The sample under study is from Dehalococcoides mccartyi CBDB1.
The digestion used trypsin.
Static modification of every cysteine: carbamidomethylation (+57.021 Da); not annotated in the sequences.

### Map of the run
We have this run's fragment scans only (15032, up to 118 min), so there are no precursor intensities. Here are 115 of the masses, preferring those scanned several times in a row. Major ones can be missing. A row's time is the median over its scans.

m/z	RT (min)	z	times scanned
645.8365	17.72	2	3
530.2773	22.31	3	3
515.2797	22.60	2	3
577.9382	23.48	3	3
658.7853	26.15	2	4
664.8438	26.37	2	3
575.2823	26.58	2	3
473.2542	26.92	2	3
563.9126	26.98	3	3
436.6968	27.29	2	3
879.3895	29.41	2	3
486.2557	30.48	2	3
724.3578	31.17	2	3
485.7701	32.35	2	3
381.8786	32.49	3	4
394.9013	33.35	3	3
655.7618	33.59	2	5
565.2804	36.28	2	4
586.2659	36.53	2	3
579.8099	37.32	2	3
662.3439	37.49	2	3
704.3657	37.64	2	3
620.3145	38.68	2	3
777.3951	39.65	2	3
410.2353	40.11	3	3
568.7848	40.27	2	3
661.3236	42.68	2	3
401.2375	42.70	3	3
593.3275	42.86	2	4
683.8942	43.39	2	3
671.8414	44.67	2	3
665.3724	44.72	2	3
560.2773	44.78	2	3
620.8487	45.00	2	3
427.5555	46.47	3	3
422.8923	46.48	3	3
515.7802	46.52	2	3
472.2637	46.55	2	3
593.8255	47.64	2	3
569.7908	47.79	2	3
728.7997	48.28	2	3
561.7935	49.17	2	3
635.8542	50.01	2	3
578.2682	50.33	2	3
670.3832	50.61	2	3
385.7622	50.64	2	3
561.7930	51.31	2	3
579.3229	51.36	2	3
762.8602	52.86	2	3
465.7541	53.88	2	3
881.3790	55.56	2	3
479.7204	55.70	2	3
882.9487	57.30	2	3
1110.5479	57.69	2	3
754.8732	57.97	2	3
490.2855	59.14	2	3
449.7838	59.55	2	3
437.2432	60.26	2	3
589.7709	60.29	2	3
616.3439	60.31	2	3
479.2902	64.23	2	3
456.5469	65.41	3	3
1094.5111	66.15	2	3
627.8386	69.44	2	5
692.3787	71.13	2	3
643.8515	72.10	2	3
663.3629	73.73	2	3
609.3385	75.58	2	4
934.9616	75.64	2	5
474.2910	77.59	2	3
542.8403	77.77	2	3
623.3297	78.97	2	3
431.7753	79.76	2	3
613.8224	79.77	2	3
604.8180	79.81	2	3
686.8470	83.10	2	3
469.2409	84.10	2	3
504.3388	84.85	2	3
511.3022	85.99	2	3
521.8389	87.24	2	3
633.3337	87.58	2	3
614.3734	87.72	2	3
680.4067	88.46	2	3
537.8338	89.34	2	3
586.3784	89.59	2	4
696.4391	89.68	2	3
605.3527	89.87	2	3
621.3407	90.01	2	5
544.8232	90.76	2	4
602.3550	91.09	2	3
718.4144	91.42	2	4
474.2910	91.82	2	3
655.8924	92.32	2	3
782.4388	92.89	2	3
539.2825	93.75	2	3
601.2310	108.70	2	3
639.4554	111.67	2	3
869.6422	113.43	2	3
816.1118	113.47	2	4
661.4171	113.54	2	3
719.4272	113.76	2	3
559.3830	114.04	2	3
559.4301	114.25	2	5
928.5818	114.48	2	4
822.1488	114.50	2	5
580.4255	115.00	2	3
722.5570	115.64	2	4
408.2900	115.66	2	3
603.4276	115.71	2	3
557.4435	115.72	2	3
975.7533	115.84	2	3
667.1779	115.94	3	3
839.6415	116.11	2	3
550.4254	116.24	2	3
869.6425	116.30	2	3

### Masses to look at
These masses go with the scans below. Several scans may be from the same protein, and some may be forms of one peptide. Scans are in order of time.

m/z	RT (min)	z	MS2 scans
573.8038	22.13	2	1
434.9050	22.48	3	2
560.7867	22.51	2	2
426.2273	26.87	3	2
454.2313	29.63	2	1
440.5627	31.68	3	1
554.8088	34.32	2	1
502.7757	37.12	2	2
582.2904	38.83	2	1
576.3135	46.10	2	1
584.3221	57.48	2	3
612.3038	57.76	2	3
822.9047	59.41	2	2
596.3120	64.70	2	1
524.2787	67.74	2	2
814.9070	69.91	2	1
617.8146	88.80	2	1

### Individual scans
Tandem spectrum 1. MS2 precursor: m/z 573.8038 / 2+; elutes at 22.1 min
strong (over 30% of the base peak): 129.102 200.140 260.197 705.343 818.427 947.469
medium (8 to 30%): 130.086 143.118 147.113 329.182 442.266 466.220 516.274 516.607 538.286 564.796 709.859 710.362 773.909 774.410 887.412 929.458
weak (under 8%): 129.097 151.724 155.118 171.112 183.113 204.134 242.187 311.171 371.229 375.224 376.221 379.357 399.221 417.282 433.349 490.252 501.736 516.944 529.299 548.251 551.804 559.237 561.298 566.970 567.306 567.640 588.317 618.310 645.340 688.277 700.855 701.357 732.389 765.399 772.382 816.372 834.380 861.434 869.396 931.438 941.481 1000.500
Fragment annotation:
- y1-H2O, 129.10
- y1-NH3, 130.09
- y1, 147.11
- b2-NH3, 183.11
- b2, 200.14
- y2-H2O, 242.19
- y2, 260.20
- b3-H2O, 311.17
- b3, 329.18
- int KEI, 371.23
- y3, 375.22
- b4, 442.27
- y4, 490.25
- b5, 529.30
- y9^2+, 538.29
- precursor-H2O^2+, 564.80
- y5, 618.31
- y6, 705.34
- b7, 772.38
- y7, 818.43
- b8-H2O, 869.40
- b8, 887.41
- y8-H2O, 929.46
- y8, 947.47
- b9, 1000.50
Sequence: AKEISQDDLK
Match confidence: almost certain, 99%
From: Ribosome-recycling factor (frr, Q3ZZC4)

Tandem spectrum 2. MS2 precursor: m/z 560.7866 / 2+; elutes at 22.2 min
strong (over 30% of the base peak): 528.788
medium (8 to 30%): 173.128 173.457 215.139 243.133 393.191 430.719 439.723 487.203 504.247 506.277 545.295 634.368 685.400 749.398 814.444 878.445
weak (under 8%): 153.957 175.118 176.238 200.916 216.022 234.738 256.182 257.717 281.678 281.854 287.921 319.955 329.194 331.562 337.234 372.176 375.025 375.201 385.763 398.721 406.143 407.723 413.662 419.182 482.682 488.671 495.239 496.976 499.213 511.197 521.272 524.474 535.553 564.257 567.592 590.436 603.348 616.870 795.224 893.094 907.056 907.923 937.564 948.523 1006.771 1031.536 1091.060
Fragment annotation:
- y1, 175.12
- a2, 215.14
- b2, 243.13
- y3-CH4SO, 329.19
- b3, 372.18
- y6^2+, 375.20
- y3, 393.19
- y7-CH4SO^2+, 407.72
- y7-H2O^2+, 430.72
- y7^2+, 439.72
- b4, 487.20
- y8-H2O^2+, 495.24
- y8^2+, 504.25
- y4, 506.28
- precursor-CH4SO^2+, 528.79
- y5, 634.37
- y6-CH4SO, 685.40
- y6, 749.40
- y7-CH4SO, 814.44
- y7, 878.45
Sequence: LEEDKIAM[+15.9949]R
Match confidence: almost certain, 99%
From: Ribosome-recycling factor (frr, Q3ZZC4)

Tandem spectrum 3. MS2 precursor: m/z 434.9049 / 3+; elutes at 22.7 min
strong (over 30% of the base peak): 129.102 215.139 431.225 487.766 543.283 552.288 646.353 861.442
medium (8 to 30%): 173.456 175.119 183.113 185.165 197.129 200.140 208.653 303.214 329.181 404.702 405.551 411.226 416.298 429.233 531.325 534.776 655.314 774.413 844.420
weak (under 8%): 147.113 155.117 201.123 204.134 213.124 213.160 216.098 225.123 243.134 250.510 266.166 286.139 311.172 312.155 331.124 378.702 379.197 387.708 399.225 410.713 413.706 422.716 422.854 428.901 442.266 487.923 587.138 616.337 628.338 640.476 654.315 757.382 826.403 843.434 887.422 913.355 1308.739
Compared with scan 1, the neutral mass is about 156.10 Da heavier. Shared peaks include scan 1's b2, b3 and b4. Moved by the same mass: that scan's y1 to 303.21 (y2 here), y2 to 416.30 (y3 here), y3 to 531.33 (y4 here), y4 to 646.35 (y5 here), y5 to 774.41 (y6 here).
Fragment annotation:
- y1, 175.12
- b2-NH3, 183.11
- b2, 200.14
- int IS, 201.12
- y3^2+, 208.65
- b4-NH3^2+, 213.12
- int EI-CO, 215.14
- int SQ, 216.10
- int EI-H2O, 225.12
- int EI, 243.13
- y4^2+, 266.17
- y2, 303.21
- b3-H2O, 311.17
- b3-NH3, 312.16
- b3, 329.18
- int SQD, 331.12
- y6-H2O^2+, 378.70
- y6-NH3^2+, 379.20
- y6^2+, 387.71
- y10^3+, 411.23
- y3, 416.30
- precursor-H2O^3+, 428.90
- precursor-NH3^3+, 429.23
- y7^2+, 431.23
- b4, 442.27
- y8^2+, 487.77
- y4, 531.33
- y9-H2O^2+, 543.28
- y9^2+, 552.29
- y10^2+, 616.34
- y5-H2O, 628.34
- y5, 646.35
- y6-NH3, 757.38
- y6, 774.41
- y7-H2O, 843.43
- y7-NH3, 844.42
- y7, 861.44
Sequence: AKEISQDDLKR
Match confidence: almost certain, 99%
From: Ribosome-recycling factor (frr, Q3ZZC4)

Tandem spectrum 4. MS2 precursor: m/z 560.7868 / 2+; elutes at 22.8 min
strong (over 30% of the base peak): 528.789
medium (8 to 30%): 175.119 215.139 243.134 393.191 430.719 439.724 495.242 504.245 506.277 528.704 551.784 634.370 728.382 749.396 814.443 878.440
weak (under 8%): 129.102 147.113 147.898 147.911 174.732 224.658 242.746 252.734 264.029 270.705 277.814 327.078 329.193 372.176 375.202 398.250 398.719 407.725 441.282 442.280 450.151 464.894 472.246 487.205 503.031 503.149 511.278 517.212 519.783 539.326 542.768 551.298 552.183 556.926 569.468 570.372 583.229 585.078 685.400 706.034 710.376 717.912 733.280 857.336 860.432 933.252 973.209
The same precursor as scan 2. The peaks in common include that scan's y3, y4, y5, y6, y6^2+, y7, y7^2+ and y8^2+.
Fragment annotation:
- y1, 175.12
- a2, 215.14
- b2, 243.13
- y3-CH4SO, 329.19
- b3, 372.18
- y6^2+, 375.20
- y3, 393.19
- y7-CH4SO^2+, 407.73
- y7-H2O^2+, 430.72
- y7^2+, 439.72
- y4-CH4SO, 442.28
- y8-CH4SO^2+, 472.25
- b4, 487.21
- y8-H2O^2+, 495.24
- y8^2+, 504.25
- y4, 506.28
- precursor-CH4SO^2+, 528.79
- precursor-H2O^2+, 551.78
- y5-CH4SO, 570.37
- y5, 634.37
- y6-CH4SO, 685.40
- b6-H2O, 710.38
- b6, 728.38
- y6, 749.40
- y7-CH4SO, 814.44
- y7-H2O, 860.43
- y7, 878.44
Sequence: LEEDKIAM[+15.9949]R
Match confidence: almost certain, 99%
From: Ribosome-recycling factor (frr, Q3ZZC4)

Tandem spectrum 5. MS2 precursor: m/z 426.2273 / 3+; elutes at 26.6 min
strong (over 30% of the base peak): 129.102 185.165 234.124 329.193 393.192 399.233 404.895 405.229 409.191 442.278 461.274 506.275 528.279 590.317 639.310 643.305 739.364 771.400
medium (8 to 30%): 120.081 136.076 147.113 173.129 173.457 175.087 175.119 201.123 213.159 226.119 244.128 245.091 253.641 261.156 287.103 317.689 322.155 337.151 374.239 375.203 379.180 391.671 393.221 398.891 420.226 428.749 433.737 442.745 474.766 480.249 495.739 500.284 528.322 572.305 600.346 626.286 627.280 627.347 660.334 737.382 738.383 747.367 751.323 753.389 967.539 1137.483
Relative to scan 4, the neutral mass is about 156.10 Da heavier. Recurring here: that scan's y1, y3, y4 and y6^2+. Moved by the same mass: scan 4's b2 to 399.23 (b3 here), b3 to 528.28 (b4 here), b4 to 643.31 (b5 here).
Fragment annotation:
- y1, 175.12
- y4^2+, 253.64
- y5^2+, 317.69
- y2, 322.16
- y3-CH4SO, 329.19
- y6^2+, 375.20
- y3, 393.19
- b3, 399.23
- precursor-CH4SO^3+, 404.90
- precursor-CH4SO^3+ iso1, 405.23
- precursor-H2O^3+, 420.23
- b7-H2O^2+, 433.74
- y4-CH4SO, 442.28
- b7^2+, 442.75
- a4, 500.28
- y4, 506.28
- b4, 528.28
- b5, 643.31
- b6-H2O, 753.39
- b6, 771.40
Sequence: RLEEDKIAM[+15.9949]R
Match confidence: almost certain, 99%
From: Ribosome-recycling factor (frr, Q3ZZC4)

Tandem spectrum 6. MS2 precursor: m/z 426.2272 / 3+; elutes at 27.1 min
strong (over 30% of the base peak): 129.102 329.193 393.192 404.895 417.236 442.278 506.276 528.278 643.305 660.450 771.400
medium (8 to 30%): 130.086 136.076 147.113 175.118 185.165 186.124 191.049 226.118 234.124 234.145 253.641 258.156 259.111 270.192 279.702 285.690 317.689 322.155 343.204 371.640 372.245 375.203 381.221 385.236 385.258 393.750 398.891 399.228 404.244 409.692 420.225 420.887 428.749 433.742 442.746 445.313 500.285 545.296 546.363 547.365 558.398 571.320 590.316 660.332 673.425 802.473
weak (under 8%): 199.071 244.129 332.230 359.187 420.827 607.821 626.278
The same precursor as scan 5. Shared peaks include that scan's b7^2+, y1, y2, y3, y4, y4^2+, y5^2+ and y6^2+.
Fragment annotation:
- y1, 175.12
- y4^2+, 253.64
- y2-CH4SO, 258.16
- b2, 270.19
- y5-CH4SO^2+, 285.69
- y5^2+, 317.69
- y2, 322.16
- y3-CH4SO, 329.19
- y6-CH4SO^2+, 343.20
- y6^2+, 375.20
- b3-H2O, 381.22
- y3, 393.19
- precursor-CH4SO^3+, 404.90
- precursor-H2O^3+, 420.23
- b7-H2O^2+, 433.74
- y4-CH4SO, 442.28
- b7^2+, 442.75
- a4, 500.29
- y4, 506.28
- b4, 528.28
- b5-NH3, 626.28
- b5, 643.31
- b6, 771.40
Sequence: RLEEDKIAM[+15.9949]R
Match confidence: almost certain, 99%
From: Ribosome-recycling factor (frr, Q3ZZC4)

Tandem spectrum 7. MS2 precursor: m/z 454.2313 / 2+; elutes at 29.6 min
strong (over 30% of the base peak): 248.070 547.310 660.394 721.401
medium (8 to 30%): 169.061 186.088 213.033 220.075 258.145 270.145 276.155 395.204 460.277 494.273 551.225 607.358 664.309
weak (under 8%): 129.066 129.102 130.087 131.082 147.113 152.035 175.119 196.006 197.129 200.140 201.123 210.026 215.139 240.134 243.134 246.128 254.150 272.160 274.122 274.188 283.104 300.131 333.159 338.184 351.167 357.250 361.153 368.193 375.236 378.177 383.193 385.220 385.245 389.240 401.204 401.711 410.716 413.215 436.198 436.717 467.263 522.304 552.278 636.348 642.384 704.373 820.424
Fragment annotation:
- y1-H2O, 129.10
- y1-NH3, 130.09
- y1, 147.11
- int LS, 201.12
- int IE-CO, 215.14
- a2, 220.08
- int IE, 243.13
- int CL-CO, 246.13
- b2, 248.07
- int LSA-H2O, 254.15
- y2-H2O, 258.15
- int LSA, 272.16
- int CL, 274.12
- y2, 276.16
- a3, 333.16
- b3, 361.15
- int LSAI, 385.25
- y3, 389.24
- int SAIE, 401.20
- y7-H2O^2+, 401.71
- y7^2+, 410.72
- y4, 460.28
- y5, 547.31
- y6-H2O, 642.38
- y6, 660.39
- y7, 820.42
Sequence: SCLSAIEK
Match confidence: almost certain, 99%
From: Ribosome-recycling factor (frr, Q3ZZC4)

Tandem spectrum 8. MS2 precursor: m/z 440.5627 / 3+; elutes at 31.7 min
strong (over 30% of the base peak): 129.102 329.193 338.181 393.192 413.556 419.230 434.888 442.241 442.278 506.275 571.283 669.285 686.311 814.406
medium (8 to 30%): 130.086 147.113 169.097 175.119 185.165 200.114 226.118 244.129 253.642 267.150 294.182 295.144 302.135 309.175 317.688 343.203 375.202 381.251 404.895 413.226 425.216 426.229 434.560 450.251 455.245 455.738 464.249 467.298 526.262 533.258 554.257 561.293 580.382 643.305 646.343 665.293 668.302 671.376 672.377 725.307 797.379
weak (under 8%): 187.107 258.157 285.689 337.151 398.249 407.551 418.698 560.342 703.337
Compared with scan 5, this peptide measures about 43.01 Da heavier. Shared peaks include that scan's y1, y3, y4, y4^2+, y5^2+ and y6^2+. Moved by the same mass, divided by the ion's charge: scan 5's b3 to 442.24, b4 to 571.28, b5 to 686.31, b6 to 814.41, b7^2+ to 464.25.
Fragment annotation:
- y1, 175.12
- b1, 200.11
- int DK, 244.13
- y4^2+, 253.64
- y2-CH4SO, 258.16
- y5-CH4SO^2+, 285.69
- y5-NH3^2+, 309.18
- y5^2+, 317.69
- y3-CH4SO, 329.19
- y6-CH4SO^2+, 343.20
- y6^2+, 375.20
- y3, 393.19
- precursor-CH4SO^3+, 419.23
- b3-NH3, 425.22
- precursor-H2O^3+, 434.56
- precursor-NH3^3+, 434.89
- b3, 442.24
- y4-CH4SO, 442.28
- b7-H2O^2+, 455.25
- b7-NH3^2+, 455.74
- b7^2+, 464.25
- y4, 506.28
- b4-NH3, 554.26
- b4, 571.28
- b5-H2O, 668.30
- b5-NH3, 669.29
- b5, 686.31
- b6-NH3, 797.38
- b6, 814.41
Sequence: [+43.0058]-RLEEDKIAM[+15.9949]R
Match confidence: highly likely, 85%
From: Ribosome-recycling factor (frr, Q3ZZC4)

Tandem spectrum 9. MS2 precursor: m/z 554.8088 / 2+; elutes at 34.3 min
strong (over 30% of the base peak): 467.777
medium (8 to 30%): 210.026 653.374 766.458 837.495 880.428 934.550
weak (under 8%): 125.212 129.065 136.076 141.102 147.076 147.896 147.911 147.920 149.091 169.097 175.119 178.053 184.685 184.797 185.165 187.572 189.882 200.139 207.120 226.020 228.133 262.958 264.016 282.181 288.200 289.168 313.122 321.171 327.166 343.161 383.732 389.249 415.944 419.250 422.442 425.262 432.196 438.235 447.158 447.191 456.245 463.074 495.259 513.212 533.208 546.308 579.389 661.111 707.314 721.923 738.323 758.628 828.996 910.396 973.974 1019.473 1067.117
Fragment annotation:
- int PA-CO, 141.10
- a2, 147.08
- int PA, 169.10
- y1, 175.12
- int PAL, 282.18
- y2, 288.20
- b4, 343.16
- y6^2+, 383.73
- y7^2+, 419.25
- y3, 425.26
- b5-H2O, 438.24
- b5, 456.25
- y8^2+, 467.78
- y5, 653.37
- y6, 766.46
- y7, 837.50
- y8, 934.55
Sequence: SSPALVEHIR
Match confidence: almost certain, 99%
From: Ribosome-recycling factor (frr, Q3ZZC4)

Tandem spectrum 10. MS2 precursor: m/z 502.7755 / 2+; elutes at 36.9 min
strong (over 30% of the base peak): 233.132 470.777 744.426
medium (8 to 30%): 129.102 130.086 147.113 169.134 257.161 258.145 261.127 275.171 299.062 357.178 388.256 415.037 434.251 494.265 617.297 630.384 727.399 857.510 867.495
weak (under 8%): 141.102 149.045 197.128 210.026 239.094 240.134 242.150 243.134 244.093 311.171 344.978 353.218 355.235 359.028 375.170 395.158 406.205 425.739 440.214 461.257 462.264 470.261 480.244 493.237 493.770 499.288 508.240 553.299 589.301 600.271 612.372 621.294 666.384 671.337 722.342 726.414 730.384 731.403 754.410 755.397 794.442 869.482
Fragment annotation:
- y1-H2O, 129.10
- y1-NH3, 130.09
- y1, 147.11
- b2-CH4SO, 197.13
- a2, 233.13
- int LQ, 242.15
- int EI, 243.13
- int NE, 244.09
- y2-H2O, 257.16
- y2-NH3, 258.15
- b2, 261.13
- y2, 275.17
- b3-CH4SO, 311.17
- int ILQ, 355.24
- int INE, 357.18
- b3, 375.17
- y3, 388.26
- b4-CH4SO, 440.21
- int INEI, 470.26
- precursor-CH4SO^2+, 470.78
- precursor-H2O^2+, 493.77
- precursor-NH3^2+, 494.27
- b5-CH4SO, 553.30
- a5, 589.30
- b5-NH3, 600.27
- y5-H2O, 612.37
- b5, 617.30
- y5, 630.38
- b6-CH4SO, 666.38
- y6-H2O, 726.41
- y6-NH3, 727.40
- b6, 730.38
- y6, 744.43
- b7-CH4SO, 794.44
- y7, 857.51
Sequence: M[+15.9949]INEILQK
Match confidence: almost certain, 99%
From: Ribosome-recycling factor (frr, Q3ZZC4)

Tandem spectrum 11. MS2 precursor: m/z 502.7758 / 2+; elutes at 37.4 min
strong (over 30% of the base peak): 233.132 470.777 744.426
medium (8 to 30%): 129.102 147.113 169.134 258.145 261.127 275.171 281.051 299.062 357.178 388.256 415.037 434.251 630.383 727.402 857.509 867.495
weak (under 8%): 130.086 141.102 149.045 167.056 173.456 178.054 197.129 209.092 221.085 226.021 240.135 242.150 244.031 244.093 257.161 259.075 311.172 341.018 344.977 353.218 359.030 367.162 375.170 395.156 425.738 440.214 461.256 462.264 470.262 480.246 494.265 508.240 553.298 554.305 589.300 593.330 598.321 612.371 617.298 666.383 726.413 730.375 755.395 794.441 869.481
Same precursor as scan 10. The peaks in common include that scan's b5, b6, y1, y2, y3, y5, y6 and y7.
Fragment annotation:
- y1-H2O, 129.10
- y1-NH3, 130.09
- y1, 147.11
- b2-CH4SO, 197.13
- a2, 233.13
- int LQ, 242.15
- int NE, 244.09
- y2-H2O, 257.16
- y2-NH3, 258.15
- b2, 261.13
- y2, 275.17
- b3-CH4SO, 311.17
- int INE, 357.18
- b3, 375.17
- y3, 388.26
- b4-CH4SO, 440.21
- int INEI, 470.26
- precursor-CH4SO^2+, 470.78
- precursor-NH3^2+, 494.27
- b5-CH4SO, 553.30
- a5, 589.30
- y5-H2O, 612.37
- b5, 617.30
- y5, 630.38
- b6-CH4SO, 666.38
- y6-H2O, 726.41
- y6-NH3, 727.40
- b6, 730.38
- y6, 744.43
- b7-CH4SO, 794.44
- y7, 857.51
Sequence: M[+15.9949]INEILQK
Match confidence: almost certain, 99%
From: Ribosome-recycling factor (frr, Q3ZZC4)

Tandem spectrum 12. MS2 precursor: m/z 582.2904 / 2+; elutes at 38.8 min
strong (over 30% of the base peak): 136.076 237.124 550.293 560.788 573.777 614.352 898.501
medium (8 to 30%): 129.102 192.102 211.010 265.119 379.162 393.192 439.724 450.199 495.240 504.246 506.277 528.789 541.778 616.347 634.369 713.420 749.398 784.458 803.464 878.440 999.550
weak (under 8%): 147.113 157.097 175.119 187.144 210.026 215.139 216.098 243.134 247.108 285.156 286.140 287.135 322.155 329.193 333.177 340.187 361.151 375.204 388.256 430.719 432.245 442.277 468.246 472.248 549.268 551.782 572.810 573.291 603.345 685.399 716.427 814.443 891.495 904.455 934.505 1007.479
Compared with scan 4, this peptide measures about 43.01 Da heavier. Shared peaks include scan 4's y3, y4, y5, y6, y6^2+, y7, y7^2+ and y8^2+. Moved by the same mass: that scan's b2 to 286.14.
Fragment annotation:
- a1, 129.10
- b1, 157.10
- y1, 175.12
- b2, 286.14
- y2, 322.16
- y3-CH4SO, 329.19
- y6^2+, 375.20
- y3, 393.19
- y7-H2O^2+, 430.72
- y7^2+, 439.72
- y4-CH4SO, 442.28
- y8-CH4SO^2+, 472.25
- y8^2+, 504.25
- y4, 506.28
- precursor-CH4SO^2+, 550.29
- precursor-H2O^2+, 573.29
- precursor-NH3^2+, 573.78
- y5, 634.37
- y6-CH4SO, 685.40
- y6, 749.40
- y7-CH4SO, 814.44
- y7, 878.44
- y8, 1007.48
Sequence: [+43.0058]-LEEDKIAM[+15.9949]R
Match confidence: highly likely, 90%
From: Ribosome-recycling factor (frr, Q3ZZC4)

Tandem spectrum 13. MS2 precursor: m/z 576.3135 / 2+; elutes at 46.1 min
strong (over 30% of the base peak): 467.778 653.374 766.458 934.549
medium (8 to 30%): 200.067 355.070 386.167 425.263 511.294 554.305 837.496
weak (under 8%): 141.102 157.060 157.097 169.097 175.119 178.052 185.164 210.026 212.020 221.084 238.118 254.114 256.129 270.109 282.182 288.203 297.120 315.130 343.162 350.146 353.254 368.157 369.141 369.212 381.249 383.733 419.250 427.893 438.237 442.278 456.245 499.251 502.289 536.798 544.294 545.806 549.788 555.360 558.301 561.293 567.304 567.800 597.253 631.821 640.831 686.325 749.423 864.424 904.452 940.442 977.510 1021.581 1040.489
Relative to scan 9, the neutral mass is about 43.01 Da heavier. The peaks in common include that scan's y3, y5, y6, y6^2+, y7, y7^2+, y8 and y8^2+. Moved by the same mass: scan 9's b4 to 386.17, b5 to 499.25.
Fragment annotation:
- int PA-CO, 141.10
- int PA, 169.10
- y1, 175.12
- b2-H2O, 200.07
- int SPA-H2O, 238.12
- int SPA, 256.13
- int PAL, 282.18
- y2, 288.20
- b3-H2O, 297.12
- b3, 315.13
- b4-H2O, 368.16
- int SPAL, 369.21
- int PALV, 381.25
- y6^2+, 383.73
- b4, 386.17
- y7^2+, 419.25
- y3, 425.26
- y8^2+, 467.78
- b5, 499.25
- y9-H2O^2+, 502.29
- y9^2+, 511.29
- y4, 554.31
- precursor-H2O^2+, 567.30
- precursor-NH3^2+, 567.80
- y5, 653.37
- y6, 766.46
- y7, 837.50
- b8, 864.42
- y8, 934.55
- b9, 977.51
- y9, 1021.58
Sequence: [+43.0058]-SSPALVEHIR
Match confidence: highly likely, 85%
From: Ribosome-recycling factor (frr, Q3ZZC4)

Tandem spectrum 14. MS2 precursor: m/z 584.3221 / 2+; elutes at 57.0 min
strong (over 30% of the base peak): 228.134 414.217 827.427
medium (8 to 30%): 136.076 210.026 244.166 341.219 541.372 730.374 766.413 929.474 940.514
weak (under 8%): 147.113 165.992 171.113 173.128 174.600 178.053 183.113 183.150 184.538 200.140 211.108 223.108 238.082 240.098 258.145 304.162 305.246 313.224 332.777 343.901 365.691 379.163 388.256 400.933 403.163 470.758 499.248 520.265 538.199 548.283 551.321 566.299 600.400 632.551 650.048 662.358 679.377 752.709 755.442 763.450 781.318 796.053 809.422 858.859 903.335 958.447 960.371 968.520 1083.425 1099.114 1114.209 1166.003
Fragment annotation:
- a2, 200.14
- b2-NH3, 211.11
- b2, 228.13
- y2, 304.16
- a3, 313.22
- b3, 341.22
- y6^2+, 365.69
- y7^2+, 414.22
- y8^2+, 470.76
- y6, 730.37
- y7-H2O, 809.42
- y7, 827.43
- y8, 940.51
Sequence: LNIPPLSEER
Match confidence: highly likely, 90%
From: Ribosome-recycling factor (frr, Q3ZZC4)

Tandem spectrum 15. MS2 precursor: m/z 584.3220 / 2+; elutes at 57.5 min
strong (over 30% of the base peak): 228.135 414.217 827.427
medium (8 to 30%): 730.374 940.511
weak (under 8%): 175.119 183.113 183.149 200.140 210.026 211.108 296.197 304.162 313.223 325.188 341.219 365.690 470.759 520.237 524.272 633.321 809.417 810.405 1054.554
Same precursor as scan 14. The peaks in common include scan 14's b3, y2, y6, y6^2+, y7, y7^2+, y8 and y8^2+.
Fragment annotation:
- y1, 175.12
- a2, 200.14
- b2-NH3, 211.11
- b2, 228.14
- y2, 304.16
- a3, 313.22
- int NIP, 325.19
- b3, 341.22
- y6^2+, 365.69
- y7^2+, 414.22
- y8^2+, 470.76
- y4, 520.24
- int PPLSE, 524.27
- y5, 633.32
- y6, 730.37
- y7-H2O, 809.42
- y7-NH3, 810.41
- y7, 827.43
- y8, 940.51
- y9, 1054.55
Sequence: LNIPPLSEER
Match confidence: almost certain, 99%
From: Ribosome-recycling factor (frr, Q3ZZC4)

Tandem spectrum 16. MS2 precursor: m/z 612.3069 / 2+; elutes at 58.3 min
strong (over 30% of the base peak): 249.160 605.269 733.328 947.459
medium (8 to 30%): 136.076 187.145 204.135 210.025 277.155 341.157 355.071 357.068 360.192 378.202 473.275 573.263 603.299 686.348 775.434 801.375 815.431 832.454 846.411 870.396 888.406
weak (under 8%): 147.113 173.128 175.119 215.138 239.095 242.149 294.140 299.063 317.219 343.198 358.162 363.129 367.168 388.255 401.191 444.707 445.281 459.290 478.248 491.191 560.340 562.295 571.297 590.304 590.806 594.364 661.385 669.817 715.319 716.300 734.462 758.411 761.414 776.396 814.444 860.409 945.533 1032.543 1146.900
Fragment annotation:
- imm. Y, 136.08
- y1, 175.12
- int IT-CO, 187.15
- int IT, 215.14
- int IQ, 242.15
- a2, 249.16
- b2, 277.16
- int TIQ, 343.20
- y5-H2O^2+, 358.16
- b3-H2O, 360.19
- y5^2+, 367.17
- b3, 378.20
- b4-H2O, 473.28
- y3-NH3, 491.19
- precursor-H2O^2+, 603.30
- y4, 605.27
- y5-H2O, 715.32
- y5-NH3, 716.30
- y5, 733.33
- y6, 846.41
- y7, 947.46
Sequence: YITIQPW[+31.9898]DR
Match confidence: highly likely, 85%
From: Ribosome-recycling factor (frr, Q3ZZC4)

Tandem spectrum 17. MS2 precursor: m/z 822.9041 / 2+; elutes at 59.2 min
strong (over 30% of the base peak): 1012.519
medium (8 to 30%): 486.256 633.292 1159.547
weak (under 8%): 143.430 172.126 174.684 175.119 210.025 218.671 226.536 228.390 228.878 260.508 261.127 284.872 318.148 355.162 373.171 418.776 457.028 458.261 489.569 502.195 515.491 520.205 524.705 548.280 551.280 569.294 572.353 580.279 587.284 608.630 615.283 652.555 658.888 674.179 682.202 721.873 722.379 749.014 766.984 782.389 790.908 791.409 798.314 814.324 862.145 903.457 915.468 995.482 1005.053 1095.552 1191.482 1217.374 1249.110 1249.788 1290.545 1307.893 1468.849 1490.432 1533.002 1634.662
Fragment annotation:
- y1, 175.12
- int LM[+15.9949], 261.13
- int GLM[+15.9949], 318.15
- b4-H2O, 355.16
- b4, 373.17
- a5, 458.26
- b5, 486.26
- y10-CH4SO^2+, 548.28
- b6-CH4SO, 569.29
- y5, 572.35
- y10^2+, 580.28
- b6-H2O, 615.28
- b6, 633.29
- y13^2+, 721.87
- y13^2+ iso1, 722.38
- precursor-CH4SO^2+, 790.91
- precursor-CH4SO^2+ iso1, 791.41
- y8, 915.47
- y9-NH3, 995.48
- y9, 1012.52
- y10-CH4SO, 1095.55
- y10, 1159.55
Sequence: SDLGLM[+15.9949]PNNDGNIIR
Match confidence: almost certain, 99%
From: Ribosome-recycling factor (frr, Q3ZZC4)

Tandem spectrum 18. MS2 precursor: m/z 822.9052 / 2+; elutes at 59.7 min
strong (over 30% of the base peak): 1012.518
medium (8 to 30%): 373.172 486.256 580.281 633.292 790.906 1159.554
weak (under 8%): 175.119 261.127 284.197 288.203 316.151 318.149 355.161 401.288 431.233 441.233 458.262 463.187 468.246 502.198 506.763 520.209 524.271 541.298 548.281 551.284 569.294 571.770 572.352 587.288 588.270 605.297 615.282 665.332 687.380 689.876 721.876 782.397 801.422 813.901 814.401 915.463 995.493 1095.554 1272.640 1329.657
The same precursor as scan 17. Shared peaks include scan 17's b6, y1, y5, y8, y9, y10, y10^2+ and y13^2+.
Fragment annotation:
- y1, 175.12
- int LM[+15.9949], 261.13
- int LGL, 284.20
- y2, 288.20
- b3, 316.15
- int GLM[+15.9949], 318.15
- b4-H2O, 355.16
- b4, 373.17
- y3, 401.29
- int LGLM[+15.9949], 431.23
- a5, 458.26
- b5-H2O, 468.25
- b5, 486.26
- y9^2+, 506.76
- y10-CH4SO^2+, 548.28
- b6-CH4SO, 569.29
- y10-NH3^2+, 571.77
- y5, 572.35
- y10^2+, 580.28
- a6, 605.30
- b6-H2O, 615.28
- b6, 633.29
- y12^2+, 665.33
- y6, 687.38
- y13-CH4SO^2+, 689.88
- y13^2+, 721.88
- precursor-CH4SO^2+, 790.91
- y7, 801.42
- precursor-H2O^2+, 813.90
- precursor-H2O^2+ iso1, 814.40
- y8, 915.46
- y9-NH3, 995.49
- y9, 1012.52
- y10-CH4SO, 1095.55
- y10, 1159.55
- y11, 1272.64
- y12, 1329.66
Sequence: SDLGLM[+15.9949]PNNDGNIIR
Match confidence: almost certain, 99%
From: Ribosome-recycling factor (frr, Q3ZZC4)

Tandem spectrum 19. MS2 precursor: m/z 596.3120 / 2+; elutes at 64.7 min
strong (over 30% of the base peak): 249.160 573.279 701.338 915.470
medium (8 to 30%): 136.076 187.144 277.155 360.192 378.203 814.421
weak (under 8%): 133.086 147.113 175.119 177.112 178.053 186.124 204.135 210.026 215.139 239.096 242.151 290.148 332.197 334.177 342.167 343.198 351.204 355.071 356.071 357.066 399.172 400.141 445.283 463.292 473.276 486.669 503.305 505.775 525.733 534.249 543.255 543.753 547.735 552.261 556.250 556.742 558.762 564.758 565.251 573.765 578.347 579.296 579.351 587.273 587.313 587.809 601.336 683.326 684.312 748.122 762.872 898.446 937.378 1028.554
Relative to scan 16, this peptide measures about 31.99 Da lighter. Shared peaks include scan 16's b2, b3 and y1. Shifted by that mass: that scan's y4 to 573.28, y5 to 701.34, y6 to 814.42, y7 to 915.47.
Fragment annotation:
- imm. Y, 136.08
- y1, 175.12
- int IT-CO, 187.14
- int IT, 215.14
- int IQ, 242.15
- a2, 249.16
- b2, 277.16
- y2, 290.15
- y5-H2O^2+, 342.17
- int TIQ, 343.20
- b3-H2O, 360.19
- b3, 378.20
- b4-H2O, 473.28
- y8-H2O^2+, 505.78
- y4-NH3, 556.25
- y4, 573.28
- precursor-H2O^2+, 587.31
- b5-H2O, 601.34
- y5-H2O, 683.33
- y5-NH3, 684.31
- y5, 701.34
- y6, 814.42
- y7-NH3, 898.45
- y7, 915.47
- y8, 1028.55
Sequence: YITIQPWDR
Match confidence: almost certain, 99%
From: Ribosome-recycling factor (frr, Q3ZZC4)

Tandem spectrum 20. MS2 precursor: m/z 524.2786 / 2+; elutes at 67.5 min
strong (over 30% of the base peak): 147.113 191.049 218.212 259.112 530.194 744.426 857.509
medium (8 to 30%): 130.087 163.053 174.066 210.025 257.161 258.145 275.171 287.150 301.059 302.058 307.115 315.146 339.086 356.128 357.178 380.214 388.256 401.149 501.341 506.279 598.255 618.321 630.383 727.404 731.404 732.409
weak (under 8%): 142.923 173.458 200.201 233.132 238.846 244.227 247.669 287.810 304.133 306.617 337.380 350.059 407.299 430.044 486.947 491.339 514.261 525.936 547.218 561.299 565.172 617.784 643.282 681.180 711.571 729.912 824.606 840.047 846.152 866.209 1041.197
Against scan 11, this peptide measures about 43.01 Da heavier. The peaks in common include that scan's y1, y2, y3, y5, y6 and y7. Shifted by that mass: that scan's b2 to 304.13.
Fragment annotation:
- y1-NH3, 130.09
- y1, 147.11
- a1, 163.05
- b1, 191.05
- y2-H2O, 257.16
- y2-NH3, 258.15
- y2, 275.17
- b2, 304.13
- int INE, 357.18
- y3, 388.26
- b3-NH3, 401.15
- y4, 501.34
- b4-NH3, 530.19
- b4, 547.22
- y5, 630.38
- b5-NH3, 643.28
- y6-NH3, 727.40
- y6, 744.43
- y7, 857.51
Sequence: [+43.0058]-M[+15.9949]INEILQK
Match confidence: highly likely, 90%
From: Ribosome-recycling factor (frr, Q3ZZC4)

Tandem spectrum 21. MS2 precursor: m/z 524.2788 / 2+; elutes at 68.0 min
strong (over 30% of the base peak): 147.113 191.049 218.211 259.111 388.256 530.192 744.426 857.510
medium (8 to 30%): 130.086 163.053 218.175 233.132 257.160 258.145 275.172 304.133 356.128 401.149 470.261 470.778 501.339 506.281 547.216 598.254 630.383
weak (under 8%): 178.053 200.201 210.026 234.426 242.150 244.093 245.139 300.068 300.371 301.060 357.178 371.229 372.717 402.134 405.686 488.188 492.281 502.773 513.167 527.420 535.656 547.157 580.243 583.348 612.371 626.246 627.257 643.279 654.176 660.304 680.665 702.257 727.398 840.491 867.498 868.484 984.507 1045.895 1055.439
Same precursor as scan 20. The peaks in common include that scan's b4, y1, y2, y3, y4, y5, y6 and y7.
Fragment annotation:
- y1-NH3, 130.09
- y1, 147.11
- a1, 163.05
- b1, 191.05
- int LQ, 242.15
- int NE, 244.09
- y2-H2O, 257.16
- y2-NH3, 258.15
- y2, 275.17
- b2, 304.13
- int INE, 357.18
- y3-NH3, 371.23
- y6^2+, 372.72
- y3, 388.26
- b3-NH3, 401.15
- int INEI, 470.26
- precursor-CH4SO^2+, 492.28
- y4, 501.34
- b4-NH3, 530.19
- b4, 547.22
- y5-H2O, 612.37
- y5, 630.38
- b5-NH3, 643.28
- b5, 660.30
- y6-NH3, 727.40
- y6, 744.43
- y7-NH3, 840.49
- y7, 857.51
Sequence: [+43.0058]-M[+15.9949]INEILQK
Match confidence: highly likely, 90%
From: Ribosome-recycling factor (frr, Q3ZZC4)

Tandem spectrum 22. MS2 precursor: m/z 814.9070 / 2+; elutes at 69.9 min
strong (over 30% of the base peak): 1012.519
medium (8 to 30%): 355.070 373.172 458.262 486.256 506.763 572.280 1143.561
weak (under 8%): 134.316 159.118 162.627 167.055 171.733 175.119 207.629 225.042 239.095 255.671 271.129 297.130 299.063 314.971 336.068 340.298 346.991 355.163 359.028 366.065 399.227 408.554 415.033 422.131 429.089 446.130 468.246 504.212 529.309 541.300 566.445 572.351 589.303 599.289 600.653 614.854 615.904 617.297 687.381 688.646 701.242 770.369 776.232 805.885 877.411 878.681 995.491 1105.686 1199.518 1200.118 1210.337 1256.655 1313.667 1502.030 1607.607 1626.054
Relative to scan 17, the neutral mass is about 15.99 Da lighter. The peaks in common include scan 17's b4, b5, y1, y5 and y9. Shifted by that mass, divided by the ion's charge: scan 17's b6 to 617.30, y10 to 1143.56, y10^2+ to 572.28.
Fragment annotation:
- y1, 175.12
- b4-H2O, 355.16
- b4, 373.17
- int DLGL, 399.23
- a5, 458.26
- b5-H2O, 468.25
- b5, 486.26
- y9^2+, 506.76
- y10^2+, 572.28
- y5, 572.35
- a6, 589.30
- b6-H2O, 599.29
- b6, 617.30
- y6, 687.38
- y9-NH3, 995.49
- y9, 1012.52
- y10, 1143.56
- y11, 1256.66
- y12, 1313.67
Sequence: SDLGLMPNNDGNIIR
Match confidence: almost certain, 99%
From: Ribosome-recycling factor (frr, Q3ZZC4)

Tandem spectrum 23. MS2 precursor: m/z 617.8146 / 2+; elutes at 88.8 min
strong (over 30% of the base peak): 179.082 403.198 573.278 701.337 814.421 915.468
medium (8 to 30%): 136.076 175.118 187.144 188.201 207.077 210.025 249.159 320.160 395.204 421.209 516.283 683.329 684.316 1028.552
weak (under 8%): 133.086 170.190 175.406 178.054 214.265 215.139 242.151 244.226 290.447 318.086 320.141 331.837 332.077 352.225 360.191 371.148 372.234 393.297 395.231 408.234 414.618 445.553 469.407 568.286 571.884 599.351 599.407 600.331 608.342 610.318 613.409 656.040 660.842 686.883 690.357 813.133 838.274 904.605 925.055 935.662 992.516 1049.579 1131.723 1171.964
Compared with scan 19, the neutral mass is about 43.01 Da heavier. Recurring here: that scan's y1, y4, y5, y6, y7 and y8. Moved by the same mass: that scan's b2 to 320.16, b3 to 421.21.
Fragment annotation:
- imm. Y, 136.08
- y1, 175.12
- a1, 179.08
- int IT-CO, 187.14
- b1, 207.08
- int IT, 215.14
- int IQ, 242.15
- b2, 320.16
- b3-H2O, 403.20
- b3, 421.21
- b4-H2O, 516.28
- y4, 573.28
- y5-H2O, 683.33
- y5-NH3, 684.32
- y5, 701.34
- y6, 814.42
- y7, 915.47
- y8, 1028.55
Sequence: [+43.0058]-YITIQPWDR
Match confidence: highly likely, 90%
From: Ribosome-recycling factor (frr, Q3ZZC4)

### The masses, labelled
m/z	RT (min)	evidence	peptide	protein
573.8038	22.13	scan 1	AKEISQDDLK	frr
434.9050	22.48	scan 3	AKEISQDDLKR	frr
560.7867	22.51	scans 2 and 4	LEEDKIAM[+15.9949]R	frr
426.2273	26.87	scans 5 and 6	RLEEDKIAM[+15.9949]R	frr
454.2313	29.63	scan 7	SCLSAIEK	frr
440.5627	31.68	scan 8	[+43.0058]-RLEEDKIAM[+15.9949]R	frr
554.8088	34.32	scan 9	SSPALVEHIR	frr
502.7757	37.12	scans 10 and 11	M[+15.9949]INEILQK	frr
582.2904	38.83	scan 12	[+43.0058]-LEEDKIAM[+15.9949]R	frr
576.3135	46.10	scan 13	[+43.0058]-SSPALVEHIR	frr
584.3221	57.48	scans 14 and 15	LNIPPLSEER	frr
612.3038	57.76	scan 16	YITIQPW[+31.9898]DR	frr
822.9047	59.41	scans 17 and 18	SDLGLM[+15.9949]PNNDGNIIR	frr
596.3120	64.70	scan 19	YITIQPWDR	frr
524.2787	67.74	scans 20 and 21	[+43.0058]-M[+15.9949]INEILQK	frr
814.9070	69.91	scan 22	SDLGLMPNNDGNIIR	frr
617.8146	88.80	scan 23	[+43.0058]-YITIQPWDR	frr

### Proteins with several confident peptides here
- Scans 1, 2, 3, 4, 5, 6, 7, 8, 9, 10, 11, 12, 13, 14, 15, 16, 17, 18, 19, 20, 21, 22 and 23: 10 peptides of Ribosome-recycling factor (frr, Q3ZZC4). These scans cover residues 1-8, 32-41, 64-80, 85-109, 120-129 and 145-155 of its 185 residues.